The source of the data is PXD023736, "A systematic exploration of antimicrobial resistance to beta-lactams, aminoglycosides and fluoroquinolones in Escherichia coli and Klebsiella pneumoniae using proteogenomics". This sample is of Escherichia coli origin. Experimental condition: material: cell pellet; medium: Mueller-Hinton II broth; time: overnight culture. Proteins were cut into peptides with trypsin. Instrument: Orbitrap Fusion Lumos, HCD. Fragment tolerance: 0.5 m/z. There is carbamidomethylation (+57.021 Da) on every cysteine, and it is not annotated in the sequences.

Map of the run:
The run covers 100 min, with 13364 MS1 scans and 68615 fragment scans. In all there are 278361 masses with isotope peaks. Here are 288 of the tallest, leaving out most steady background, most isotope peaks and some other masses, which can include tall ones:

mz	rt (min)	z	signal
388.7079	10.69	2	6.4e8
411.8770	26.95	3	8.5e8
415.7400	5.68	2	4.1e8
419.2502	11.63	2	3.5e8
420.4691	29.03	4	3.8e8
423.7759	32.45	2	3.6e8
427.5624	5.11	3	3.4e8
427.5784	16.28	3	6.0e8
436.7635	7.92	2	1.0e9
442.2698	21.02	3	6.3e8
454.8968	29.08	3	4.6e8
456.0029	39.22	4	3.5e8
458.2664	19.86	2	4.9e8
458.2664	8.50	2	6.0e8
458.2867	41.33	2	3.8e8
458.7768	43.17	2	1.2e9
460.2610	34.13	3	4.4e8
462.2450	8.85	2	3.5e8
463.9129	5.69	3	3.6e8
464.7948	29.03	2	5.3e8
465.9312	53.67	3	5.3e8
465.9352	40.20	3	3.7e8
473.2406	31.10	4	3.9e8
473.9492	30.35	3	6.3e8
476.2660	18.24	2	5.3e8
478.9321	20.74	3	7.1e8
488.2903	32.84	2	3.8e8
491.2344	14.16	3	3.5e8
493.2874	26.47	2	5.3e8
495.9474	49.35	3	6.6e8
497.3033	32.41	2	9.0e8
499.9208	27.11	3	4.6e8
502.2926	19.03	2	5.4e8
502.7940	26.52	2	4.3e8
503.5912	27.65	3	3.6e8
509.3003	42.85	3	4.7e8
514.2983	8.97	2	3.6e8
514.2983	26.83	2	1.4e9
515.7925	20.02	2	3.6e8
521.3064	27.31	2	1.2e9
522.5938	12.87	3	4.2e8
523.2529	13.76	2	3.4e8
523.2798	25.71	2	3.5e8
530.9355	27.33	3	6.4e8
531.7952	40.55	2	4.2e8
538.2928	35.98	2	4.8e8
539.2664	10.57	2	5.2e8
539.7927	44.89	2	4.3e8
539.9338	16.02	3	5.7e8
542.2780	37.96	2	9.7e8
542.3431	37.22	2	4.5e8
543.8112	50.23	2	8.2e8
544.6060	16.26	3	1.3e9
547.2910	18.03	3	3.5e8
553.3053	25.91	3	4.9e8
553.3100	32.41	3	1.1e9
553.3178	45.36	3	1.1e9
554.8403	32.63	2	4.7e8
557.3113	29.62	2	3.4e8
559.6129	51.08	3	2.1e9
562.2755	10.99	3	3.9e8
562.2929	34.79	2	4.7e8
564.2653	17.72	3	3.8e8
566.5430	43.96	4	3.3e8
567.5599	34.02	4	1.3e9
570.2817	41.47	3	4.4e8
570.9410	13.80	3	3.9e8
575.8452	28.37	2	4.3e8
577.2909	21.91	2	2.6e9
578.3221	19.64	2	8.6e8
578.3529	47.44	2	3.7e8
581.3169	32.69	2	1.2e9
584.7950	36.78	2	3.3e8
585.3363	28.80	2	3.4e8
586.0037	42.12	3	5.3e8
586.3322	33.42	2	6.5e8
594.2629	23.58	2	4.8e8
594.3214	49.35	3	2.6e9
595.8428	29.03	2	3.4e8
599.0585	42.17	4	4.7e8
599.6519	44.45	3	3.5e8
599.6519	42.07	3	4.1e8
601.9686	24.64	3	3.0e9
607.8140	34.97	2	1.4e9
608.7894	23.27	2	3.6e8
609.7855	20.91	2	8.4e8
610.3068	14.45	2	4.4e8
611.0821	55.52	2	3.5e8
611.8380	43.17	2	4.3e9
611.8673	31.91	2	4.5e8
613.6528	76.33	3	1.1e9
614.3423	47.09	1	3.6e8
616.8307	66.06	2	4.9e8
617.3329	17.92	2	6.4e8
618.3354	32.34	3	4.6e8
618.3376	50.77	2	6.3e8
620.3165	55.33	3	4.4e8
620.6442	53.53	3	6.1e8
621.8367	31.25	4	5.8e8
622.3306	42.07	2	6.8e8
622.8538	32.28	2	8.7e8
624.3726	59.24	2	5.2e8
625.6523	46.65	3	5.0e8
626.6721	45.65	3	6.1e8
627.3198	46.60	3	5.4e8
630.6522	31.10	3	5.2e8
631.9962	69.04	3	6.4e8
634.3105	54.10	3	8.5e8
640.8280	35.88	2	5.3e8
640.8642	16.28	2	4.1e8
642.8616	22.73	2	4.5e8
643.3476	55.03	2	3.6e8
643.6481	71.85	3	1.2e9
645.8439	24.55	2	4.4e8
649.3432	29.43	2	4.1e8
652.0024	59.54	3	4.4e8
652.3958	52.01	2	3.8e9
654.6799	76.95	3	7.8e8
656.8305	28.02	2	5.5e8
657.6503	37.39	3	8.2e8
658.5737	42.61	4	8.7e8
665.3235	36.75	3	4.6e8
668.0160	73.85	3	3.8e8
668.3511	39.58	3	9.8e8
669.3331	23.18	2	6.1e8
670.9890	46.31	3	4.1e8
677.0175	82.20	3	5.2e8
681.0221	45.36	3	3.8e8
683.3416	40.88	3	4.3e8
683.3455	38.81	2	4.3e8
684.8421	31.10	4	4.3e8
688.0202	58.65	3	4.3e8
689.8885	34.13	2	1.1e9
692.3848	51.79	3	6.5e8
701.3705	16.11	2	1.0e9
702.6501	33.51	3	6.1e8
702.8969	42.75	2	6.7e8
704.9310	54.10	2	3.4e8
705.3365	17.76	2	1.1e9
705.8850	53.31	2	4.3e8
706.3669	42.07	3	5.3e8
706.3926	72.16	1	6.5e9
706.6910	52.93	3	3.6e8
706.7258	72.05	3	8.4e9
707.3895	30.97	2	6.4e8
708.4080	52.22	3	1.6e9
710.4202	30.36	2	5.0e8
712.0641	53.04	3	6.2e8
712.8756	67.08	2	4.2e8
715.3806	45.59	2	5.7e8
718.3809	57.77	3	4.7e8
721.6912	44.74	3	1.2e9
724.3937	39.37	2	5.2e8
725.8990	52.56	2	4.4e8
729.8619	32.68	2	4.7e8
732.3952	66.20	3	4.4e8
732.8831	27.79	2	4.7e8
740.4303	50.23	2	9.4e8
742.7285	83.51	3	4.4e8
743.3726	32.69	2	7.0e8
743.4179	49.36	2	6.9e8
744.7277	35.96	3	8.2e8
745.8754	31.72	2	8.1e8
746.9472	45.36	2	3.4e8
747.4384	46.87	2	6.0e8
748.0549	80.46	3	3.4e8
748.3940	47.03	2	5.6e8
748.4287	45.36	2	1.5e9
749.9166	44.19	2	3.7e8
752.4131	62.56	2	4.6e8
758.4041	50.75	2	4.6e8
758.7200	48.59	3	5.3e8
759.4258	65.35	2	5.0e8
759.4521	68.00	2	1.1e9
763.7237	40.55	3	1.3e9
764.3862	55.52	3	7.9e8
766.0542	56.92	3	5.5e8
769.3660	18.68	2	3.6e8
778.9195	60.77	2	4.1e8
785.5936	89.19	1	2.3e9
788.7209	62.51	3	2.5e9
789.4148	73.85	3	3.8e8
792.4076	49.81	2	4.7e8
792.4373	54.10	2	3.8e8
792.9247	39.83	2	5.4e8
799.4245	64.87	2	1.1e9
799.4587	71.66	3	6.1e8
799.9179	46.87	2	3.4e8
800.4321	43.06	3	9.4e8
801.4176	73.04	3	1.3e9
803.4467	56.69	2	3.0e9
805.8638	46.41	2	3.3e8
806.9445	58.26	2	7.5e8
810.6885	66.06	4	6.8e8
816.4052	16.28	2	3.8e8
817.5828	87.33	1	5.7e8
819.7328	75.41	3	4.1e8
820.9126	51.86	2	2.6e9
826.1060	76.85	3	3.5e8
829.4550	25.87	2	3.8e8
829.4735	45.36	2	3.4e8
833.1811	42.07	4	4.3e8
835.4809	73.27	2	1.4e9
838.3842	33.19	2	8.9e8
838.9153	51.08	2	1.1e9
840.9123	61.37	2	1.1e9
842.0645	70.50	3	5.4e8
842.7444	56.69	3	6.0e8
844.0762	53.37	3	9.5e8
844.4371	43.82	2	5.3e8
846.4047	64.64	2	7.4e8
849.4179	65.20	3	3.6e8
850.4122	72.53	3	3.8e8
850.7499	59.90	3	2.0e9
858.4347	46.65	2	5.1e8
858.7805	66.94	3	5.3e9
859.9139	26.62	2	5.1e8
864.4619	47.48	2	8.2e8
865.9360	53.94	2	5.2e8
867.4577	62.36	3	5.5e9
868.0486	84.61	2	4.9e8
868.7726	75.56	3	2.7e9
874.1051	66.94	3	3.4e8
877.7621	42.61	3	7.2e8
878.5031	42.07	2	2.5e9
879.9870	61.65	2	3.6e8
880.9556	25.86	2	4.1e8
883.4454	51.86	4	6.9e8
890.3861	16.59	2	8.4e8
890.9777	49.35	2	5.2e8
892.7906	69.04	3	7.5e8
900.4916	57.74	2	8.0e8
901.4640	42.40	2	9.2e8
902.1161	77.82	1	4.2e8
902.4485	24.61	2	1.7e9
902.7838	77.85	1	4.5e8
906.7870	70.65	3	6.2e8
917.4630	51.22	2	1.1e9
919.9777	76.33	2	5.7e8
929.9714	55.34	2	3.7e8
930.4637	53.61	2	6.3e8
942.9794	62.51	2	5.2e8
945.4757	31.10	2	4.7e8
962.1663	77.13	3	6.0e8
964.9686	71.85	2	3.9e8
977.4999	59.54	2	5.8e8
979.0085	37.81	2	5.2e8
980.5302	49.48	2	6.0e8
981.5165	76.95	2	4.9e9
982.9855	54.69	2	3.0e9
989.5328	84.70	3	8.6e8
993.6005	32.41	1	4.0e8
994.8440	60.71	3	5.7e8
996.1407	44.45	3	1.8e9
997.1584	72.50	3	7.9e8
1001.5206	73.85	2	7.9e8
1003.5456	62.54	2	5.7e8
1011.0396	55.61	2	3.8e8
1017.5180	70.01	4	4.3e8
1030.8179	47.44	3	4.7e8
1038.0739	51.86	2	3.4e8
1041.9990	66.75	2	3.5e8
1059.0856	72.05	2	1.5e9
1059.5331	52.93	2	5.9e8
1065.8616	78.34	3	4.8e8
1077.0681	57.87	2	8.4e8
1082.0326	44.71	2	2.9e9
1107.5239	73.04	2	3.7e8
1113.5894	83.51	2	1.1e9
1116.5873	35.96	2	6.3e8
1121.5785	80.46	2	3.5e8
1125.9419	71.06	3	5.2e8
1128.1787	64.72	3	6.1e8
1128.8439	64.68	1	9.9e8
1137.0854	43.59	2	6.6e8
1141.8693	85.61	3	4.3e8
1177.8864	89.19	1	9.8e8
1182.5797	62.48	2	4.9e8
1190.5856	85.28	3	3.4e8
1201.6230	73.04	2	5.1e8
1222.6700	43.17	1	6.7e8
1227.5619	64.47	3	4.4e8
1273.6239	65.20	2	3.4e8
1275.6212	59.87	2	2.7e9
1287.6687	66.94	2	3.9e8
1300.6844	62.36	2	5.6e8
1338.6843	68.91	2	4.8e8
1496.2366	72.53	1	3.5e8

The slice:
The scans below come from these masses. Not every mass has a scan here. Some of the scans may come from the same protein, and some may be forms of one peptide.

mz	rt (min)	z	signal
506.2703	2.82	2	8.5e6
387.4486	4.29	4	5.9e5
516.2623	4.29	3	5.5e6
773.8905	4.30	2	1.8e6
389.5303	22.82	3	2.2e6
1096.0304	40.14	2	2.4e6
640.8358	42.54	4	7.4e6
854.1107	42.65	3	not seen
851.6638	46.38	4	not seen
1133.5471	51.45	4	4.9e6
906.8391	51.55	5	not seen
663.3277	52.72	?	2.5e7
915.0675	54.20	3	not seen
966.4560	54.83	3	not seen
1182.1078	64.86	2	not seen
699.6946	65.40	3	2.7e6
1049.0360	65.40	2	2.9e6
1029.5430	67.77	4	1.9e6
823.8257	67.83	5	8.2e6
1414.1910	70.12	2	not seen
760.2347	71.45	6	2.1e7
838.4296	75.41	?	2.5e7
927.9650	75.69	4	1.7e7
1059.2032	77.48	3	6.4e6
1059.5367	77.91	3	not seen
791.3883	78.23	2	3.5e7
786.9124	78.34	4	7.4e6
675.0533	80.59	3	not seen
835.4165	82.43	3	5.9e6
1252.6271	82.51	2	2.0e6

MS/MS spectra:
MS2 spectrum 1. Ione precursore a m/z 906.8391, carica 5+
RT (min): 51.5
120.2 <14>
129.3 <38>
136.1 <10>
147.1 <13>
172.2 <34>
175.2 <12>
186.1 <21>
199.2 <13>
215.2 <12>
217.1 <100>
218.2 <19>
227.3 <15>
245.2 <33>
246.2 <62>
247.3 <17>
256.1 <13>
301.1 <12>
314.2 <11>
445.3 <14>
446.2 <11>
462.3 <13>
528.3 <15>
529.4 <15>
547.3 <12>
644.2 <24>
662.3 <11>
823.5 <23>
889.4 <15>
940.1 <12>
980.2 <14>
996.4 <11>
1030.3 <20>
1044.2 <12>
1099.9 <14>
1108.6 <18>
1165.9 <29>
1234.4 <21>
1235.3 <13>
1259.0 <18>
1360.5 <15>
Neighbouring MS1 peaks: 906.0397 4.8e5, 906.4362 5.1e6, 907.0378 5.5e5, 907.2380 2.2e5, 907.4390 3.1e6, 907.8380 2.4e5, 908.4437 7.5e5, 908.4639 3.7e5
Likeliest peptide: MILTDGKPEIDDDTGLVSYHDQQGNAMQINRDDVSQIIER
Certainty: possible, 60%
Also possible: VVGTGCALSAVVAACCALPGDTLENVASACHWM[+15.9949]KQAGERAVAR (unlikely, 10%); other (unlikely, 30%)
Different peptides fit this precursor.
Source protein: Uncharacterized lipoprotein YgdR (ygdR, P65296), if the peptide is right
Interpreted peaks for the first candidate: 175.2 (y1 +R), 980.2 (y17^2), 1044.2 (y18^2 +Q), 1165.9 (y20^2 +DQ), 1234.4 (y21^2 +H), 823.5 (y21^3), 996.4 (y26^3), 245.2 (b2 +MI), 227.3 (b2-H2O), 217.1 (a2), 136.1 (immonium Y)

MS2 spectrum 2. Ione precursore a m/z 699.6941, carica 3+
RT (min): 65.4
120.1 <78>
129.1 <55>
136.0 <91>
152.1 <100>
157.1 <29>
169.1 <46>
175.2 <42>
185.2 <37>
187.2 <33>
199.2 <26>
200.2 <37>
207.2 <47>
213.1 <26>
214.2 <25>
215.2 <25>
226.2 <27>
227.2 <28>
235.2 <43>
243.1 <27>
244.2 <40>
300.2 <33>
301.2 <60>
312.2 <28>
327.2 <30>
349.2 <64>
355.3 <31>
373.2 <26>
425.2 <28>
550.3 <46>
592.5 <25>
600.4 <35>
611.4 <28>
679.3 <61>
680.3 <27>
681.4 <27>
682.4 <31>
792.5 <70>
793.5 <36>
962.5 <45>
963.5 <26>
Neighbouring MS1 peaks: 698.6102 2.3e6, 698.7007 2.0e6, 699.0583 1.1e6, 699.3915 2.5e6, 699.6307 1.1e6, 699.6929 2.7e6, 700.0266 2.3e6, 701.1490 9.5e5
Likeliest peptide: SFNIPALTGAYGIIENSSSR
Certainty: probable, 90%
Source protein: Protein MalY (malY, P23256)
Interpreted peaks: 175.2 (y1 +R), 550.3 (y5), 679.3 (y6 +E), 792.5 (y7 +I), 962.5 (y9 +GI), 235.2 (b2 +SF), 157.1 (y1-H2O), 207.2 (a2), 349.2 (y3 or b3), 120.1 (immonium F), 136.0 (immonium Y), 680.3 (y6 iso1), 793.5 (y7 iso1), 963.5 (y9 iso1)

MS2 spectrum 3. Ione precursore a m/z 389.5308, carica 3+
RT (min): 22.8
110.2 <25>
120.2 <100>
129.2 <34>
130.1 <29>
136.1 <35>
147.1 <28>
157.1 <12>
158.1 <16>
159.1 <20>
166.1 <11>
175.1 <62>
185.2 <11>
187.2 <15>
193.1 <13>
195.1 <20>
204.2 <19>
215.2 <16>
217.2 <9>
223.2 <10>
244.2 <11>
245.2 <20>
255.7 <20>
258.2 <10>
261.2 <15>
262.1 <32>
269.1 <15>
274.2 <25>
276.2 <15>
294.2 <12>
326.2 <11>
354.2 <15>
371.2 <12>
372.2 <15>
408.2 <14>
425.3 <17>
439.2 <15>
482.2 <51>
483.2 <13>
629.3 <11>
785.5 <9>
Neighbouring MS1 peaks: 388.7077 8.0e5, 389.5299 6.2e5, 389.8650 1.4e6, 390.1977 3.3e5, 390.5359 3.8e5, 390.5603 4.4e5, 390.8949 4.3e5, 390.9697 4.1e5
Likeliest peptide: LMHGVFGYSR
Certainty: confident, 99%
Source protein: Protein MalY (malY, P23256)
Interpreted peaks: 175.1 (y1 +R), 262.1 (y2 +S), 425.3 (y3 +Y), 482.2 (y4 +G), 629.3 (y5 +F), 785.5 (y7 +GV), 245.2 (b2 +LM), 439.2 (b4 +HG), 157.1 (y1-H2O), 158.1 (y1-NH3), 244.2 (y2-H2O), 408.2 (y3-NH3), 217.2 (a2), 354.2 (a3), 110.2 (immonium H), 120.2 (immonium F), 136.1 (immonium Y), 483.2 (y4 iso1)

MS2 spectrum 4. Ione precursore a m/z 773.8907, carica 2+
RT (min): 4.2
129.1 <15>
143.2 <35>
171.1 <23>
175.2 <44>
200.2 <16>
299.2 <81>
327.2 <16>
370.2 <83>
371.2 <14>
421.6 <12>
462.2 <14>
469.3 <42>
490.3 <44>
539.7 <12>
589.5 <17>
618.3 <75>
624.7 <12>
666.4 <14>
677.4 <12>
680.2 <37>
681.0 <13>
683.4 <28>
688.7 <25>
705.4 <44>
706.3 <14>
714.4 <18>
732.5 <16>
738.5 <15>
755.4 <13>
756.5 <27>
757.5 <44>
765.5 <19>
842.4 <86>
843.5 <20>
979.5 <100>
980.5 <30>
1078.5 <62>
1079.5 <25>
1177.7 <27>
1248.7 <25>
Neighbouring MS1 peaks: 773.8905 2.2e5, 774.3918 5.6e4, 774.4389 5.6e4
Likeliest peptide: AVQAVVHHNETADR
Certainty: confident, 99%
Source protein: 3-hydroxy-5-phosphonooxypentane-2,4-dione thiolase (lsrF, Q8XAZ1)
Interpreted peaks: 175.2 (y1 +R), 462.2 (y4 +TAD), 705.4 (y6 +NE), 842.4 (y7 +H), 979.5 (y8 +H), 490.3 (y8^2), 1078.5 (y9 +V), 539.7 (y9^2), 1177.7 (y10 +V), 589.5 (y10^2), 1248.7 (y11 +A), 624.7 (y11^2), 688.7 (y12^2 +Q), 738.5 (y13^2 +V), 171.1 (b2 +AV), 299.2 (b3 +Q), 370.2 (b4 +A), 469.3 (b5 +V), 143.2 (a2), 421.6 (y7^2 or b8^2), 371.2 (b4 iso1), 706.3 (y6 iso1), 843.5 (y7 iso1), 980.5 (y8 iso1), 1079.5 (y9 iso1)

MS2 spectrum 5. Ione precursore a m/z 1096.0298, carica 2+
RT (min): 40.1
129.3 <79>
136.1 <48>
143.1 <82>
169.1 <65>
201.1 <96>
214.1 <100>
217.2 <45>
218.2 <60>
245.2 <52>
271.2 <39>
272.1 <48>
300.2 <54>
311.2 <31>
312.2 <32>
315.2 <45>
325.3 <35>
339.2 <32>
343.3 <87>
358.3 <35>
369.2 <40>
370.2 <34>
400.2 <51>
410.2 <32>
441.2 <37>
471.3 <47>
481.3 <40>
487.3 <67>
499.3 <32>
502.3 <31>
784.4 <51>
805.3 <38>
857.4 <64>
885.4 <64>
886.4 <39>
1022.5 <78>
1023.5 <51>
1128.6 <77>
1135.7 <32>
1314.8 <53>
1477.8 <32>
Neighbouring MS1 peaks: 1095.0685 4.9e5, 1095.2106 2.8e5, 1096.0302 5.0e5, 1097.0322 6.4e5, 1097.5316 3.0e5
Likeliest peptide: AAAEVGAPFIEIHTGCYADAK
Certainty: probable, 90%
Source protein: Pyridoxine 5'-phosphate synthase (pdxJ, P0A795)
Interpreted peaks: 218.2 (y2 +AK), 784.4 (y7), 885.4 (y8 +T), 1022.5 (y9 +H), 1135.7 (y10 +I), 143.1 (b2 +AA), 214.1 (b3 +A), 343.3 (b4 +E), 499.3 (b6 +VG), 325.3 (b4-H2O), 481.3 (b6-H2O), 471.3 (a6), 315.2 (a4 or y3-H2O), 136.1 (immonium Y), 886.4 (y8 iso1), 1023.5 (y9 iso1)

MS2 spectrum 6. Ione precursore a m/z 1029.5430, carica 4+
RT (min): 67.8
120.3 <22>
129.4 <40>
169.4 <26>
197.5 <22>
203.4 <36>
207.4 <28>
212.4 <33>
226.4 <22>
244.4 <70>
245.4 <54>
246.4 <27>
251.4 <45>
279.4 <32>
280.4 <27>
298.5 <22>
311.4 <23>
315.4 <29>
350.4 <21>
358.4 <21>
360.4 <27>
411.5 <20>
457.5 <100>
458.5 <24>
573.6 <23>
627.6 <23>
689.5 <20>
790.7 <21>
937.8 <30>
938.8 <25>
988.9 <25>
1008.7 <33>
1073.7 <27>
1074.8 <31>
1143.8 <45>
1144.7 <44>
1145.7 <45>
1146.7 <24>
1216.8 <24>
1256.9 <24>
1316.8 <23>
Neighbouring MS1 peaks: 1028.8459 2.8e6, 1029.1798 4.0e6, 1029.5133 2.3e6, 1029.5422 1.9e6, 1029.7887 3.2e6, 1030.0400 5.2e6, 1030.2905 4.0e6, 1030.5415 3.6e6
Likeliest peptide: FMAQMLTHIAGDKPVTILTATSGDTGAAVAHAFYGLPNVK
Certainty: probable, 90%
Source protein: Threonine synthase (thrC, P00934)
Interpreted peaks: 246.4 (y2 +VK), 360.4 (y3 +N), 457.5 (y4 +P), 627.6 (y6 +GL), 790.7 (y7 +Y), 937.8 (y8 +F), 1008.7 (y9 +A), 1145.7 (y10 +H), 1216.8 (y11 +A), 988.9 (y20^2), 1074.8 (y22^2 +TA), 279.4 (b2 +FM), 350.4 (b3 +A), 1073.7 (b9), 1316.8 (b12 +AGD), 251.4 (a2), 120.3 (immonium F), 458.5 (y4 iso1), 1146.7 (y10 iso1)

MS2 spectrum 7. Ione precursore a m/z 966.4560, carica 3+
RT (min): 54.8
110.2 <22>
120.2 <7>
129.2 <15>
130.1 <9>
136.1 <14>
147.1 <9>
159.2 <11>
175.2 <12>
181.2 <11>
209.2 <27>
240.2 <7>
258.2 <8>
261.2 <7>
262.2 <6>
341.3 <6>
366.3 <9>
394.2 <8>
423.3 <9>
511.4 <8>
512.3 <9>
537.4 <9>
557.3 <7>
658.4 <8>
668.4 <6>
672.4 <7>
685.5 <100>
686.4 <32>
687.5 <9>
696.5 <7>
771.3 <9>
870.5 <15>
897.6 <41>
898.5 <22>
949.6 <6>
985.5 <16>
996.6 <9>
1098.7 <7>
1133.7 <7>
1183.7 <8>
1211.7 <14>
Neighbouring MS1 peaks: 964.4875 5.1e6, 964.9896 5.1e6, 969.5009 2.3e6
Likeliest peptide: HAGQYDVVTCMEMLEHVPDPQSVVR
Certainty: confident, 99%
Source protein: Ubiquinone biosynthesis O-methyltransferase (ubiG, Q8XE29)
Interpreted peaks: 175.2 (y1 +R), 685.5 (y6), 897.6 (y8 +PD), 996.6 (y9 +V), 1133.7 (y10 +H), 209.2 (b2 +HA), 394.2 (b4 +GQ), 557.3 (b5 +Y), 672.4 (b6 +D), 771.3 (b7 +V), 870.5 (b8 +V), 696.5 (b12^2), 668.4 (y6-NH3), 181.2 (a2), 366.3 (a4), 110.2 (immonium H), 136.1 (immonium Y), 686.4 (y6 iso1), 898.5 (y8 iso1)

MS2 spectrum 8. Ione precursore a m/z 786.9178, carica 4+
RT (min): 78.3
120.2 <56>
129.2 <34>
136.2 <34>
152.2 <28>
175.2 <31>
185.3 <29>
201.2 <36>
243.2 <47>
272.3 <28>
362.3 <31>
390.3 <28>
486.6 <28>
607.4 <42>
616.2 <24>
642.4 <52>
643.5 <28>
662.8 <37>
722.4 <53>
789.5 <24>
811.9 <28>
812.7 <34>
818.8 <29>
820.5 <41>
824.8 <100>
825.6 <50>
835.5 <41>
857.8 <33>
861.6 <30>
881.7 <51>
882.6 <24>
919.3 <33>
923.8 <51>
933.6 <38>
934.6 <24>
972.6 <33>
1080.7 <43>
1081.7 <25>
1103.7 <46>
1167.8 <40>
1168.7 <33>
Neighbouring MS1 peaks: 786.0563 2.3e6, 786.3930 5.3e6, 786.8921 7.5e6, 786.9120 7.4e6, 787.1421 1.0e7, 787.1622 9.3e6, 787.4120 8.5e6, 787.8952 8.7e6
Likeliest peptide: no reliable match

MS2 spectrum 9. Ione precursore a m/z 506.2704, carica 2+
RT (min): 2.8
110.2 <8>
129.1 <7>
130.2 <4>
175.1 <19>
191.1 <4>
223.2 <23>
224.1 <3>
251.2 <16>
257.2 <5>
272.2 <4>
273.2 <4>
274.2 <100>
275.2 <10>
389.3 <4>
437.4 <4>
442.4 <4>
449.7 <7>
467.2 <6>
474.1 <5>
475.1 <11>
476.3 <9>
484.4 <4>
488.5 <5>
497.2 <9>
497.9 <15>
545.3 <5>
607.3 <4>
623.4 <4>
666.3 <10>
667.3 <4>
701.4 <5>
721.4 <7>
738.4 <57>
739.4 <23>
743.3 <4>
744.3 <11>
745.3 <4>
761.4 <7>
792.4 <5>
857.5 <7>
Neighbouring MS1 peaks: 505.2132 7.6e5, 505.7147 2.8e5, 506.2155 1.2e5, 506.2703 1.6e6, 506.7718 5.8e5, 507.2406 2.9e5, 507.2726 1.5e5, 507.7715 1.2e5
Likeliest peptide: HITDRDVR
Certainty: confident, 99%
Source protein: Pyridoxine 5'-phosphate synthase (pdxJ, P0A795)
Interpreted peaks: 175.1 (y1 +R), 274.2 (y2 +V), 389.3 (y3 +D), 545.3 (y4 +R), 761.4 (y6 +TD), 251.2 (b2 +HI), 467.2 (b4 +TD), 623.4 (b5 +R), 738.4 (b6 +D), 257.2 (y2-NH3), 743.3 (y6-H2O), 744.3 (y6-NH3), 857.5 (y7-NH3), 721.4 (b6-NH3), 223.2 (a2), 497.2 (precursor-H2O^2), 739.4 (b6 iso1), 745.3 (y6-NH3 iso1)

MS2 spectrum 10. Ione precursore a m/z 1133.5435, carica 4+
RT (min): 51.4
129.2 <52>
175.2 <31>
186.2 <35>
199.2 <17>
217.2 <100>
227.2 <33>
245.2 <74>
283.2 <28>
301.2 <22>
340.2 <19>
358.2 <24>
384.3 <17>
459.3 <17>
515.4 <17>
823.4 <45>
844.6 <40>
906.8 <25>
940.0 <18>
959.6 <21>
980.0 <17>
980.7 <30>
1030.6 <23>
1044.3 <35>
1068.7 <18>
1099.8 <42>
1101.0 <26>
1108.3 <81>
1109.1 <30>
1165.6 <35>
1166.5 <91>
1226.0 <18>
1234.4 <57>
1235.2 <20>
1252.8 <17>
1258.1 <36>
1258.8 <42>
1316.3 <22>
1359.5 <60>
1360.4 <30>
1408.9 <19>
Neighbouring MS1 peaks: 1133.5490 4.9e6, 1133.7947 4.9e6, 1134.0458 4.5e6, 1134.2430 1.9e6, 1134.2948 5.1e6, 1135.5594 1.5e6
Likeliest peptide: MILTDGKPEIDDDTGLVSYHDQQGNAMQINRDDVSQIIER selected as M+1
Certainty: possible, 50%
Also possible: MILTDGKPEIDDDTGLVSYHDQQGNAMQIN[+0.9840]RDDVSQIIER (unlikely, 10%); MILTDGKPEIDDDTGLVSYHDQQGN[+0.9840]AMQINRDDVSQIIER (unlikely, 10%); MILTDGKPEIDDDTGLVSYHDQ[+0.9840]QGNAMQINRDDVSQIIER (unlikely, 10%); other (unlikely, 20%)
Source protein: Uncharacterized lipoprotein YgdR (ygdR, P65296), if the peptide is right
Interpreted peaks for the first candidate: 175.2 (y1 +R), 844.6 (y7), 959.6 (y8 +D), 980.0 (y17^2), 1044.3 (y18^2 +Q), 1108.3 (y19^2 +Q), 1165.6 (y20^2 +D), 1234.4 (y21^2 +H), 823.4 (y21^3), 1359.5 (y23^2 +SY), 906.8 (y23^3), 1408.9 (y24^2 +V), 1068.7 (y28^3), 1258.1 (y33^3), 245.2 (b2 +MI), 358.2 (b3 +L), 459.3 (b4 +T), 227.2 (b2-H2O), 340.2 (b3-H2O), 217.2 (a2), 1226.0 (y32^3 or y21-NH3^2)

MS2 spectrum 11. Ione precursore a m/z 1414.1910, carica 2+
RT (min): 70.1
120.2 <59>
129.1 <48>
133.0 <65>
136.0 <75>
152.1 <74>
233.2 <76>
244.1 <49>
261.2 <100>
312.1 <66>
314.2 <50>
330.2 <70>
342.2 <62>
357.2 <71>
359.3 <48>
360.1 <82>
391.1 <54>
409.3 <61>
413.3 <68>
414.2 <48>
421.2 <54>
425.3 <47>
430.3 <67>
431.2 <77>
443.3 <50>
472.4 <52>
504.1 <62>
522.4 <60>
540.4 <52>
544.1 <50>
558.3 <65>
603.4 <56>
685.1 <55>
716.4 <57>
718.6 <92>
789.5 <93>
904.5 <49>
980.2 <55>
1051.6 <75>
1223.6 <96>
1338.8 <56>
Likeliest peptide: LFCTLGGNIETVAIDGDFDACQALVK
Certainty: probable, 90%
Source protein: Threonine synthase (thrC, P00934)
Interpreted peaks: 359.3 (y3 +LVK), 430.3 (y4 +A), 558.3 (y5 +Q), 718.6 (y6 +C), 789.5 (y7 +A), 904.5 (y8 +D), 1051.6 (y9 +F), 1223.6 (y11 +GD), 1338.8 (y12 +D), 261.2 (b2 +LF), 421.2 (b3 +C), 522.4 (b4 +T), 129.1 (y1-H2O), 540.4 (y5-H2O), 233.2 (a2), 120.2 (immonium F)

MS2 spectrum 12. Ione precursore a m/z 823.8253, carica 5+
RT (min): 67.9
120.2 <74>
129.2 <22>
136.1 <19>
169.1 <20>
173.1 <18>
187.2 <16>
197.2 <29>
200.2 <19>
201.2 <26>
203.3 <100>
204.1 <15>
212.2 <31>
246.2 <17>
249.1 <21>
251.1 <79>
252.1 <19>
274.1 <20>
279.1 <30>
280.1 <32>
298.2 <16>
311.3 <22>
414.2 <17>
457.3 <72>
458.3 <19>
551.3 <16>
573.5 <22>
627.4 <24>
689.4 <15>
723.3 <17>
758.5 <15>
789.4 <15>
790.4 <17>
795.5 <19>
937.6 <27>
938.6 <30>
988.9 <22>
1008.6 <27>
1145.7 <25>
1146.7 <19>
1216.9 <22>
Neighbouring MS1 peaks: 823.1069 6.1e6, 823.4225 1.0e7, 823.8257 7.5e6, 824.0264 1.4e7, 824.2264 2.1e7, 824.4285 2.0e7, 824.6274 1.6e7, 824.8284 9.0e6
Same neutral mass as scan 6, at another charge and at about the same time. The peaks in common include that scan's y2, y4, y6, y7, y8, y9, y10 and y20^2.
Likeliest peptide: FMAQMLTHIAGDKPVTILTATSGDTGAAVAHAFYGLPNVK
Certainty: probable, 90%
Source protein: Threonine synthase (thrC, P00934)
Interpreted peaks: 246.2 (y2 +VK), 457.3 (y4 +PN), 627.4 (y6 +GL), 790.4 (y7 +Y), 937.6 (y8 +F), 1008.6 (y9 +A), 1145.7 (y10 +H), 988.9 (y20^2), 279.1 (b2 +FM), 129.2 (y1-H2O), 251.1 (a2), 120.2 (immonium F), 136.1 (immonium Y), 458.3 (y4 iso1), 1146.7 (y10 iso1)

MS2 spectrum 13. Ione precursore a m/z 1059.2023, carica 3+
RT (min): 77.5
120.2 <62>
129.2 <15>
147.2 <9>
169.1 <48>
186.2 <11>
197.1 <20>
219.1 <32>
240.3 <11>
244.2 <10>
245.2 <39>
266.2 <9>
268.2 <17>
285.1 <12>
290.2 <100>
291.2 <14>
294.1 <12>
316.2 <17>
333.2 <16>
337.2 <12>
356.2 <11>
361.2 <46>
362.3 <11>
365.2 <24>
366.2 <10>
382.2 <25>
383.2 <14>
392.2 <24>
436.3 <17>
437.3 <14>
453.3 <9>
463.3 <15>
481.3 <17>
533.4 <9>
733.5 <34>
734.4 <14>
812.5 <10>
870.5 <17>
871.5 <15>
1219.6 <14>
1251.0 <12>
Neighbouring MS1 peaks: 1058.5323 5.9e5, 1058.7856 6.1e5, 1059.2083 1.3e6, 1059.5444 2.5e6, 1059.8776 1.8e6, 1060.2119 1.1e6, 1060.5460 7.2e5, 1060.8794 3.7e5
Likeliest peptide: AAFAFPAPVANVESDVGCLELFHGPTLAFK
Certainty: probable, 90%
Source protein: Threonine synthase (thrC, P00934)
Interpreted peaks: 147.2 (y1 +K), 294.1 (y2 +F), 365.2 (y3 +A), 733.5 (y7), 870.5 (y8 +H), 290.2 (b3 +AAF), 361.2 (b4 +A), 333.2 (a4), 1251.0 (y23^2 or b24^2), 120.2 (immonium F), 362.3 (b4 iso1), 734.4 (y7 iso1)

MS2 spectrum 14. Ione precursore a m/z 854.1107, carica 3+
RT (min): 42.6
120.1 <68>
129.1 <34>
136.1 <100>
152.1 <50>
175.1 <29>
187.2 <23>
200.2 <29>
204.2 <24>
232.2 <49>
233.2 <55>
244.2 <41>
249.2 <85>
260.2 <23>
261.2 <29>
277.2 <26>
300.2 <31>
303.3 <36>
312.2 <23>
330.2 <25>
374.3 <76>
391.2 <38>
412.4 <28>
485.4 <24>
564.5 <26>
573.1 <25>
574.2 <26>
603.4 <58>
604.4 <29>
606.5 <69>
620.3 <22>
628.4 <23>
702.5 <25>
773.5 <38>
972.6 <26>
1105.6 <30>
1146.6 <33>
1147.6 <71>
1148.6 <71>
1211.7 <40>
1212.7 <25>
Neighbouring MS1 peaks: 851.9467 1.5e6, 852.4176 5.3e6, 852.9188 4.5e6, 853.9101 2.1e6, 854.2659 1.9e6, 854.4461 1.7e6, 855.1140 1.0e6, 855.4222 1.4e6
Likeliest peptide: LYNLKDHNEQVSFAQAVTQGLGK
Certainty: probable, 90%
Source protein: Threonine synthase (thrC, P00934)
Interpreted peaks: 204.2 (y2 +GK), 374.3 (y4 +GL), 603.4 (y6 +TQ), 702.5 (y7 +V), 773.5 (y8 +A), 972.6 (y10 +AQ), 277.2 (b2 +LY), 391.2 (b3 +N), 564.5 (b9^2), 628.4 (b10^2 +Q), 129.1 (y1-H2O), 485.4 (y5-NH3), 249.2 (a2), 120.1 (immonium F), 136.1 (immonium Y), 604.4 (y6 iso1)

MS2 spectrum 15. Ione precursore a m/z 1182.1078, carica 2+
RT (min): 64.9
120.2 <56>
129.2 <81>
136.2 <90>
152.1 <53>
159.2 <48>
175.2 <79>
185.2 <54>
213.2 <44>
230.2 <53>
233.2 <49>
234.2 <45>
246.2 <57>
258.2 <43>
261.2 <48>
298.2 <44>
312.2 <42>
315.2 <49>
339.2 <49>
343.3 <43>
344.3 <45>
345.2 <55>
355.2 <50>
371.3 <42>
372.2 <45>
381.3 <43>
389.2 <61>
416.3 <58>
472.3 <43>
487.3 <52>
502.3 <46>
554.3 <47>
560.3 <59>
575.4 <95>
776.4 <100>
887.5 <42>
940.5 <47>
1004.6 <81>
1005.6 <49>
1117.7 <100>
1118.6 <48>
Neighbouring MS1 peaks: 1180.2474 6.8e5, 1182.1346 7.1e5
Likeliest peptide: LGGDEFLVVSLNNENADISSLR selected as M+1
Certainty: possible, 60%
Also possible: other (possible, 40%)
Source protein: Diguanylate cyclase DgcP (dgcP, P76245), if the peptide is right
Interpreted peaks: 175.2 (y1 +R), 575.4 (y5), 1004.6 (y9), 343.3 (b4), 472.3 (b5 +E), 120.2 (immonium F), 1005.6 (y9 iso1)

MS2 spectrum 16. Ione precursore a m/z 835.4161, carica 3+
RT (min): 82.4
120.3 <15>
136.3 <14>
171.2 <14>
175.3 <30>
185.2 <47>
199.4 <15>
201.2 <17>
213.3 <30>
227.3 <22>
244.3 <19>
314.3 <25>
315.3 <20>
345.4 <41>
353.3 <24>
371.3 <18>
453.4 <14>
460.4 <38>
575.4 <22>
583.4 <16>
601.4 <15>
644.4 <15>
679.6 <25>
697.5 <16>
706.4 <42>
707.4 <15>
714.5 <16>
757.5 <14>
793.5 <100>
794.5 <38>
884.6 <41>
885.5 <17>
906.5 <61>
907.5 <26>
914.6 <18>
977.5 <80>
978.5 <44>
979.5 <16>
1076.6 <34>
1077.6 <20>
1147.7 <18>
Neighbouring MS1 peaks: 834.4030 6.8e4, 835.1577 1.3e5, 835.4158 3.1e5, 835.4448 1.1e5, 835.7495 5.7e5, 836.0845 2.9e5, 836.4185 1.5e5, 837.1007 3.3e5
Likeliest peptide: ASGANSILAELSNEAVALSMDDAVR
Certainty: confident, 99%
Source protein: 3-hydroxy-5-phosphonooxypentane-2,4-dione thiolase (lsrF, Q8XAZ1)
Interpreted peaks: 175.3 (y1 +R), 345.4 (y3 +AV), 460.4 (y4 +D), 575.4 (y5 +D), 706.4 (y6 +M), 793.5 (y7 +S), 906.5 (y8 +L), 977.5 (y9 +A), 1076.6 (y10 +V), 1147.7 (y11 +A), 201.2 (b5^2), 601.4 (b7 +SI), 714.5 (b8 +L), 914.6 (b10 +AE), 679.6 (b14^2), 583.4 (b7-H2O), 697.5 (b8-NH3), 707.4 (y6 iso1), 794.5 (y7 iso1), 907.5 (y8 iso1), 978.5 (y9 iso1), 1077.6 (y10 iso1)

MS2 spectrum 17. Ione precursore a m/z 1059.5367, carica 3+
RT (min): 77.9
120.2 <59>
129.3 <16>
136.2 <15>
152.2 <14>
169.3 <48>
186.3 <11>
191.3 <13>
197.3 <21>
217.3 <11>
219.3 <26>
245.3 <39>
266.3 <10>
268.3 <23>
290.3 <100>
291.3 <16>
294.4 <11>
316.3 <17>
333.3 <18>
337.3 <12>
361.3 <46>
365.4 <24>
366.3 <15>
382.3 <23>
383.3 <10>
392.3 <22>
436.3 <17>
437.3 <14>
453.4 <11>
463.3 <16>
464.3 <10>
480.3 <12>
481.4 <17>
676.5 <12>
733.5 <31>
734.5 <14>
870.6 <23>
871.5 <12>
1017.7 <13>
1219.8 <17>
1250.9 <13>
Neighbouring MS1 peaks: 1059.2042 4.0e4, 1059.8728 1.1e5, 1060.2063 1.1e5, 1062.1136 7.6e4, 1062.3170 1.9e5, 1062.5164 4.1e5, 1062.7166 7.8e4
Likeliest peptide: AAFAFPAPVANVESDVGCLELFHGPTLAFK selected as M+1
Certainty: probable, 85%
Also possible: other (unlikely, 15%)
Source protein: Threonine synthase (thrC, P00934)
Interpreted peaks: 294.4 (y2 +FK), 365.4 (y3 +A), 733.5 (y7), 870.6 (y8 +H), 1017.7 (y9 +F), 361.3 (b4), 333.3 (a4), 480.3 (a5), 290.3 (b3 or y5^2), 676.5 (y6 or b7), 1250.9 (y23^2 or b24^2), 120.2 (immonium F), 734.5 (y7 iso1), 871.5 (y8 iso1)

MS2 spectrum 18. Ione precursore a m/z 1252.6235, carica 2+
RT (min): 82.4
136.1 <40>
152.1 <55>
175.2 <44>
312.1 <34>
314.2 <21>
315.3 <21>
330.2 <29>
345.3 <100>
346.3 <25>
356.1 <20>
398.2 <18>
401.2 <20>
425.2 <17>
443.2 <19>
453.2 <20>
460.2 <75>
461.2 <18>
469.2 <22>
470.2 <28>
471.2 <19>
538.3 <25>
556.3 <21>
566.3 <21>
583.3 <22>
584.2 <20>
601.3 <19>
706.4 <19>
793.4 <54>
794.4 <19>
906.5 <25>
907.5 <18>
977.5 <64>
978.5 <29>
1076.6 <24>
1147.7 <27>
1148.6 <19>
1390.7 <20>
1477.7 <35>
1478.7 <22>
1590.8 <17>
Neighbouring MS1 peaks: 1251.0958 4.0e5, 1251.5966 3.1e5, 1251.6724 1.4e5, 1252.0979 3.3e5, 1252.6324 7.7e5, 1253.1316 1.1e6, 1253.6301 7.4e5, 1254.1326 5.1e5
The same neutral mass as scan 16, at another charge and at about the same time. Recurring here: that scan's y3, y4, y6, y7, y8, y9, y10 and y11.
Likeliest peptide: ASGANSILAELSNEAVALSMDDAVR
Certainty: confident, 99%
Source protein: 3-hydroxy-5-phosphonooxypentane-2,4-dione thiolase (lsrF, Q8XAZ1)
Interpreted peaks: 175.2 (y1 +R), 345.3 (y3 +AV), 460.2 (y4 +D), 706.4 (y6 +MD), 793.4 (y7 +S), 906.5 (y8 +L), 977.5 (y9 +A), 1076.6 (y10 +V), 1147.7 (y11 +A), 1390.7 (y13 +NE), 1477.7 (y14 +S), 1590.8 (y15 +L), 401.2 (b5), 601.3 (b7 +SI), 443.2 (y4-NH3), 470.2 (b6-H2O), 583.3 (b7-H2O), 461.2 (y4 iso1), 794.4 (y7 iso1), 907.5 (y8 iso1), 978.5 (y9 iso1), 1148.6 (y11 iso1), 1478.7 (y14 iso1)

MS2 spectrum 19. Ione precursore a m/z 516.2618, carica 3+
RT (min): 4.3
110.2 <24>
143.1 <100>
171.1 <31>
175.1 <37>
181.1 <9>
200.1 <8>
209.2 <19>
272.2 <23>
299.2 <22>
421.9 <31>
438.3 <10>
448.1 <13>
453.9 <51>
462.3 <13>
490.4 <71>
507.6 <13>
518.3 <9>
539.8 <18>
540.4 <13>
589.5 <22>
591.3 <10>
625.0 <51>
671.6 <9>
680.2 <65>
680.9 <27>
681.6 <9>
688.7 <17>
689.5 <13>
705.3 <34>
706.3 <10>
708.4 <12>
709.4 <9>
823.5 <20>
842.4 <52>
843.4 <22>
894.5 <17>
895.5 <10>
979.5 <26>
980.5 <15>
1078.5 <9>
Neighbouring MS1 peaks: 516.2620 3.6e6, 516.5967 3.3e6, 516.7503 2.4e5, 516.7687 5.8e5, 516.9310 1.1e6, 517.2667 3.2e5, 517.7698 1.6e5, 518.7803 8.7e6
Same neutral mass as scan 4, in a different charge state and at about the same time. The peaks in common include that scan's y6, y8, y8^2, y9, y9^2, y10^2, y11^2 and y12^2.
Likeliest peptide: AVQAVVHHNETADR
Certainty: confident, 99%
Source protein: 3-hydroxy-5-phosphonooxypentane-2,4-dione thiolase (lsrF, Q8XAZ1)
Interpreted peaks: 175.1 (y1 +R), 181.1 (y3^2 +AD), 462.3 (y4 +T), 591.3 (y5 +E), 705.3 (y6 +N), 979.5 (y8 +HH), 490.4 (y8^2), 1078.5 (y9 +V), 539.8 (y9^2), 589.5 (y10^2 +V), 625.0 (y11^2 +A), 688.7 (y12^2 +Q), 171.1 (b2 +AV), 299.2 (b3 +Q), 272.2 (y2-H2O), 143.1 (a2), 421.9 (y7^2 or b8^2), 842.4 (b8 or y7), 110.2 (immonium H), 706.3 (y6 iso1), 980.5 (y8 iso1)

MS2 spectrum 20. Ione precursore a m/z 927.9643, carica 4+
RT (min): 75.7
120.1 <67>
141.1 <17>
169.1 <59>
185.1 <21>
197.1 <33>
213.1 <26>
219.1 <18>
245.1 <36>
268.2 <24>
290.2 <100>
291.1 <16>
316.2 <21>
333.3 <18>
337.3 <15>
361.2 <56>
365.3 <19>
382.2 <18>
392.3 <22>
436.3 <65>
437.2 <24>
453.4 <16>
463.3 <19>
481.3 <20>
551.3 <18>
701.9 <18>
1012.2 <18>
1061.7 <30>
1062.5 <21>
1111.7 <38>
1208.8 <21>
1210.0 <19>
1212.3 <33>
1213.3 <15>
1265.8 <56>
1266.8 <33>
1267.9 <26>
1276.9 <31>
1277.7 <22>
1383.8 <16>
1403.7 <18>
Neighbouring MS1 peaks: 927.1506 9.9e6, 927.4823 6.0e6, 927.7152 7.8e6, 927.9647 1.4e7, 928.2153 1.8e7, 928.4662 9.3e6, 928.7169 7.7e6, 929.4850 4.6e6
Likeliest peptide: AAFAFPAPVANVESDVGCLELFHGPTLAFKDFGGR selected as M+1
Certainty: likely, 80%
Also possible: AAFAFPAPVAN[+0.9840]VESDVGCLELFHGPTLAFKDFGGR (unlikely, 10%)
The extra dalton could be deamidation or an isotope peak.
Source protein: Threonine synthase (thrC, P00934)
Interpreted peaks for the first candidate: 436.3 (y4), 551.3 (y5 +D), 1111.7 (y10), 1208.8 (y11 +P), 1265.8 (y12 +G), 701.9 (y13^2 +H), 1061.7 (y19^2), 1212.3 (y22^2 +SDV), 1276.9 (y23^2 +E), 290.2 (b3 +AAF), 361.2 (b4 +A), 333.3 (a4), 120.1 (immonium F), 437.2 (y4 iso1), 1210.0 (y11 iso1), 1266.8 (y12 iso1)

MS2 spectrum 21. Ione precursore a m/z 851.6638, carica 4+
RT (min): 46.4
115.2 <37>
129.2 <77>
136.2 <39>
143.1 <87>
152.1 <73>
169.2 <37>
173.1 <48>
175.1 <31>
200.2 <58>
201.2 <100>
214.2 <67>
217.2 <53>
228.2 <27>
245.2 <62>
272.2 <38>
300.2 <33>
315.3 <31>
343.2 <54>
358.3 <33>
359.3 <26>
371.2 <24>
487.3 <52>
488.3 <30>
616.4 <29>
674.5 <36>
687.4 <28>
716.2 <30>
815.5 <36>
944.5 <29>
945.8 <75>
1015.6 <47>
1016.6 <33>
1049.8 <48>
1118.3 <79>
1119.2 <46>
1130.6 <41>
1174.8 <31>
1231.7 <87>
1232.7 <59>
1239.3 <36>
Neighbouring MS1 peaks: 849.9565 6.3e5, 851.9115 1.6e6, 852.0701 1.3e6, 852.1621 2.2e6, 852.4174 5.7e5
Compared with scan 5, this peptide measures about 1212.58 Da heavier. Shared peaks include scan 5's b2, b3 and b4.
Likeliest peptide: AAAEVGAPFIEIHTGCYADAKTDAEQAQELAR
Certainty: confident, 99%
Source protein: Pyridoxine 5'-phosphate synthase (pdxJ, P0A795)
Interpreted peaks: 175.1 (y1 +R), 359.3 (y3 +LA), 616.4 (y5 +QE), 687.4 (y6 +A), 815.5 (y7 +Q), 944.5 (y8 +E), 1015.6 (y9 +A), 1130.6 (y10 +D), 1231.7 (y11 +T), 716.2 (y13^2 +AK), 1049.8 (y19^2), 1118.3 (y20^2 +H), 1174.8 (y21^2 +I), 1239.3 (y22^2 +E), 945.8 (y25^3 +PFI), 143.1 (b2 +AA), 214.2 (b3 +A), 343.2 (b4 +E), 228.2 (y2-H2O), 115.2 (a2), 136.2 (immonium Y), 1016.6 (y9 iso1), 1232.7 (y11 iso1)

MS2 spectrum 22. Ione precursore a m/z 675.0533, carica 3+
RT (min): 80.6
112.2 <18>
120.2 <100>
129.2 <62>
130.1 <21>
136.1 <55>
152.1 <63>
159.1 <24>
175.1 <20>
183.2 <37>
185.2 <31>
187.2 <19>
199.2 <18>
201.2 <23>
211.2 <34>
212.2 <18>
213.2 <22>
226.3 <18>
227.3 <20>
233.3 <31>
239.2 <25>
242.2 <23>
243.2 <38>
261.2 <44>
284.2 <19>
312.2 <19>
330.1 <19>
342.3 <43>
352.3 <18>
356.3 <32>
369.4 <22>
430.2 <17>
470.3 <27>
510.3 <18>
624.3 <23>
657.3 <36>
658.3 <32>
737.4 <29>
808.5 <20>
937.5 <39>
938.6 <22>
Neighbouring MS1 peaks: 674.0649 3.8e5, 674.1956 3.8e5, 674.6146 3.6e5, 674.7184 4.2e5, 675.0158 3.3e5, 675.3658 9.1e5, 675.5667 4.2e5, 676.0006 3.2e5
Likeliest peptide: THLASNLAEFLNQLKPLL selected as M+1
Certainty: probable, 90%
Source protein: Protein Syd (syd, P0A8U0)
Interpreted peaks: 342.3 (y3 +PLL), 470.3 (y4 +K), 356.3 (y6^2 +QL), 239.2 (b2 +TH), 352.3 (b3 +L), 510.3 (b5 +AS), 624.3 (b6 +N), 737.4 (b7 +L), 369.4 (b7^2), 808.5 (b8 +A), 937.5 (b9 +E), 227.3 (y2-H2O), 211.2 (a2), 120.2 (immonium F)

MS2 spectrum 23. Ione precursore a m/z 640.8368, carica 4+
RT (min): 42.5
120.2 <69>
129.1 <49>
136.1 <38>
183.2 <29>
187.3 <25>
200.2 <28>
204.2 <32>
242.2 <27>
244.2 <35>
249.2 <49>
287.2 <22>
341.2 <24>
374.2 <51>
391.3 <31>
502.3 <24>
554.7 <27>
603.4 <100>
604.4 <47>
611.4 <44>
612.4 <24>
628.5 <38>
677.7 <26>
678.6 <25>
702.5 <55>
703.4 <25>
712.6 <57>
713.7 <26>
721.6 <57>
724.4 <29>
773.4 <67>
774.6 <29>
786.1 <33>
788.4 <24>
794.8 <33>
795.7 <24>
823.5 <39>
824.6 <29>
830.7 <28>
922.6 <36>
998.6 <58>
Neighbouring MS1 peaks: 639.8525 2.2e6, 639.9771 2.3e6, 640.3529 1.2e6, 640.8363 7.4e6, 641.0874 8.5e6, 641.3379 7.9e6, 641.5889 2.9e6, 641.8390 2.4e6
The same neutral mass as scan 14, in a different charge state and at about the same time. Recurring here: that scan's b3, b10^2, y2, y6, y7 and y8.
Likeliest peptide: LYNLKDHNEQVSFAQAVTQGLGK
Certainty: confident, 99%
Source protein: Threonine synthase (thrC, P00934)
Interpreted peaks: 204.2 (y2 +GK), 502.3 (y5 +QGL), 603.4 (y6 +T), 702.5 (y7 +V), 773.4 (y8 +A), 391.3 (b3 +LYN), 998.6 (b8), 628.5 (b10^2 +EQ), 677.7 (b11^2 +V), 721.6 (b12^2 +S), 794.8 (b13^2 +F), 830.7 (b14^2 +A), 129.1 (y1-H2O), 249.2 (a2), 120.2 (immonium F), 136.1 (immonium Y), 604.4 (y6 iso1), 703.4 (y7 iso1), 774.6 (y8 iso1)

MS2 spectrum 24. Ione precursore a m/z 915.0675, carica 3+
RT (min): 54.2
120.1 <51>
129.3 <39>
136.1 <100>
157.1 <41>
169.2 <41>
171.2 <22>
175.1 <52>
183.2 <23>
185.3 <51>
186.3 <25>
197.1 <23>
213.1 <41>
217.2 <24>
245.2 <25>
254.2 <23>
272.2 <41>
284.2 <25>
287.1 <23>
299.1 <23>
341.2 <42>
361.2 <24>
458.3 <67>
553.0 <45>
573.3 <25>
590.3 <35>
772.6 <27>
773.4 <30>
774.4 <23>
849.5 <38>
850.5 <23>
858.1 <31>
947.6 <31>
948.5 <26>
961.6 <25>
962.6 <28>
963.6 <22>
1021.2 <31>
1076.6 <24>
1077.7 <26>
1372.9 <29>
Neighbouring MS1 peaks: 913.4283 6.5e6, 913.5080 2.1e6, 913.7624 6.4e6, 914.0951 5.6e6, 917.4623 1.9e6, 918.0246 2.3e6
Likeliest peptide: AIDENCFFSDEVPDRWGDCIAAR
Certainty: probable, 90%
Source protein: Diguanylate cyclase DgcP (dgcP, P76245)
Interpreted peaks: 175.1 (y1 +R), 590.3 (y5), 553.0 (y9^2), 947.6 (y16^2), 1021.2 (y17^2 +F), 772.6 (y19^3 +NC), 185.3 (b2 +AI), 1077.7 (b18^2), 299.1 (y3-H2O), 573.3 (y5-NH3), 272.2 (a3), 157.1 (a2 or y1-H2O), 120.1 (immonium F)

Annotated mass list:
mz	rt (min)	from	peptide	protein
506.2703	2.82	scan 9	HITDRDVR	pdxJ
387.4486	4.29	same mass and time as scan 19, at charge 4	AVQAVVHHNETADR	lsrF
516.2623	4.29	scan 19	AVQAVVHHNETADR	lsrF
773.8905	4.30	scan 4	AVQAVVHHNETADR	lsrF
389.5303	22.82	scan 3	LMHGVFGYSR	malY
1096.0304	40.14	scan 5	AAAEVGAPFIEIHTGCYADAK	pdxJ
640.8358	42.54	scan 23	LYNLKDHNEQVSFAQAVTQGLGK	thrC
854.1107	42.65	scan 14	LYNLKDHNEQVSFAQAVTQGLGK	thrC
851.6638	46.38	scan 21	AAAEVGAPFIEIHTGCYADAKTDAEQAQELAR	pdxJ
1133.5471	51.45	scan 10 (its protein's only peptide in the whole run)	MILTDGKPEIDDDTGLVSYHDQQGNAMQINRDDVSQIIER selected as M+1 (uncertain)	ygdR, if the peptide is right (rests on one peptide)
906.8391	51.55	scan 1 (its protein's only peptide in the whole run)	MILTDGKPEIDDDTGLVSYHDQQGNAMQINRDDVSQIIER (uncertain)	ygdR, if the peptide is right (rests on one peptide)
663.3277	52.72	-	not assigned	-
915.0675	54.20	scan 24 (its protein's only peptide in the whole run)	AIDENCFFSDEVPDRWGDCIAAR	dgcP (rests on one peptide)
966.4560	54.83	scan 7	HAGQYDVVTCMEMLEHVPDPQSVVR	ubiG
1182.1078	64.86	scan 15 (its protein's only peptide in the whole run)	LGGDEFLVVSLNNENADISSLR selected as M+1 (uncertain)	dgcP, if the peptide is right (rests on one peptide)
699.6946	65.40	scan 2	SFNIPALTGAYGIIENSSSR	malY
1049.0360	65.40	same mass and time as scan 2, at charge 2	SFNIPALTGAYGIIENSSSR	malY
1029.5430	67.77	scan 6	FMAQMLTHIAGDKPVTILTATSGDTGAAVAHAFYGLPNVK	thrC
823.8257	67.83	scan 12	FMAQMLTHIAGDKPVTILTATSGDTGAAVAHAFYGLPNVK	thrC
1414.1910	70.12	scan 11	LFCTLGGNIETVAIDGDFDACQALVK	thrC
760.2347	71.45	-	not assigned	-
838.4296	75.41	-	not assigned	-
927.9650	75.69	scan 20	AAFAFPAPVANVESDVGCLELFHGPTLAFKDFGGR selected as M+1 (uncertain)	thrC
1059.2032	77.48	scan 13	AAFAFPAPVANVESDVGCLELFHGPTLAFK	thrC
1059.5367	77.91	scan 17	AAFAFPAPVANVESDVGCLELFHGPTLAFK selected as M+1	thrC
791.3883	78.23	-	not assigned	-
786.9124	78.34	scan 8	not assigned	-
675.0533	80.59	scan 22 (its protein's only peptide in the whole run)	THLASNLAEFLNQLKPLL selected as M+1	syd (rests on one peptide)
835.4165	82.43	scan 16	ASGANSILAELSNEAVALSMDDAVR	lsrF
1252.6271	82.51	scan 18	ASGANSILAELSNEAVALSMDDAVR	lsrF

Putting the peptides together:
- Scans 2 and 3: 2 peptides of Protein MalY (malY, P23256). These scans cover residues 54-63 and 234-253 of its 390 residues.
- Scans 4, 16, 18 and 19: 2 peptides of 3-hydroxy-5-phosphonooxypentane-2,4-dione thiolase (lsrF, Q8XAZ1). These scans cover residues 108-132 and 268-281 of its 291 residues.
- Scans 5, 9 and 21: 3 peptides of Pyridoxine 5'-phosphate synthase (pdxJ, P0A795). These scans cover residues 52-59 and 143-174 of its 243 residues.
- Scans 6, 11, 12, 13, 14, 17, 20 and 23: 5 peptides of Threonine synthase (thrC, P00934). These scans cover residues 3-25, 78-152 and 169-194 of its 428 residues.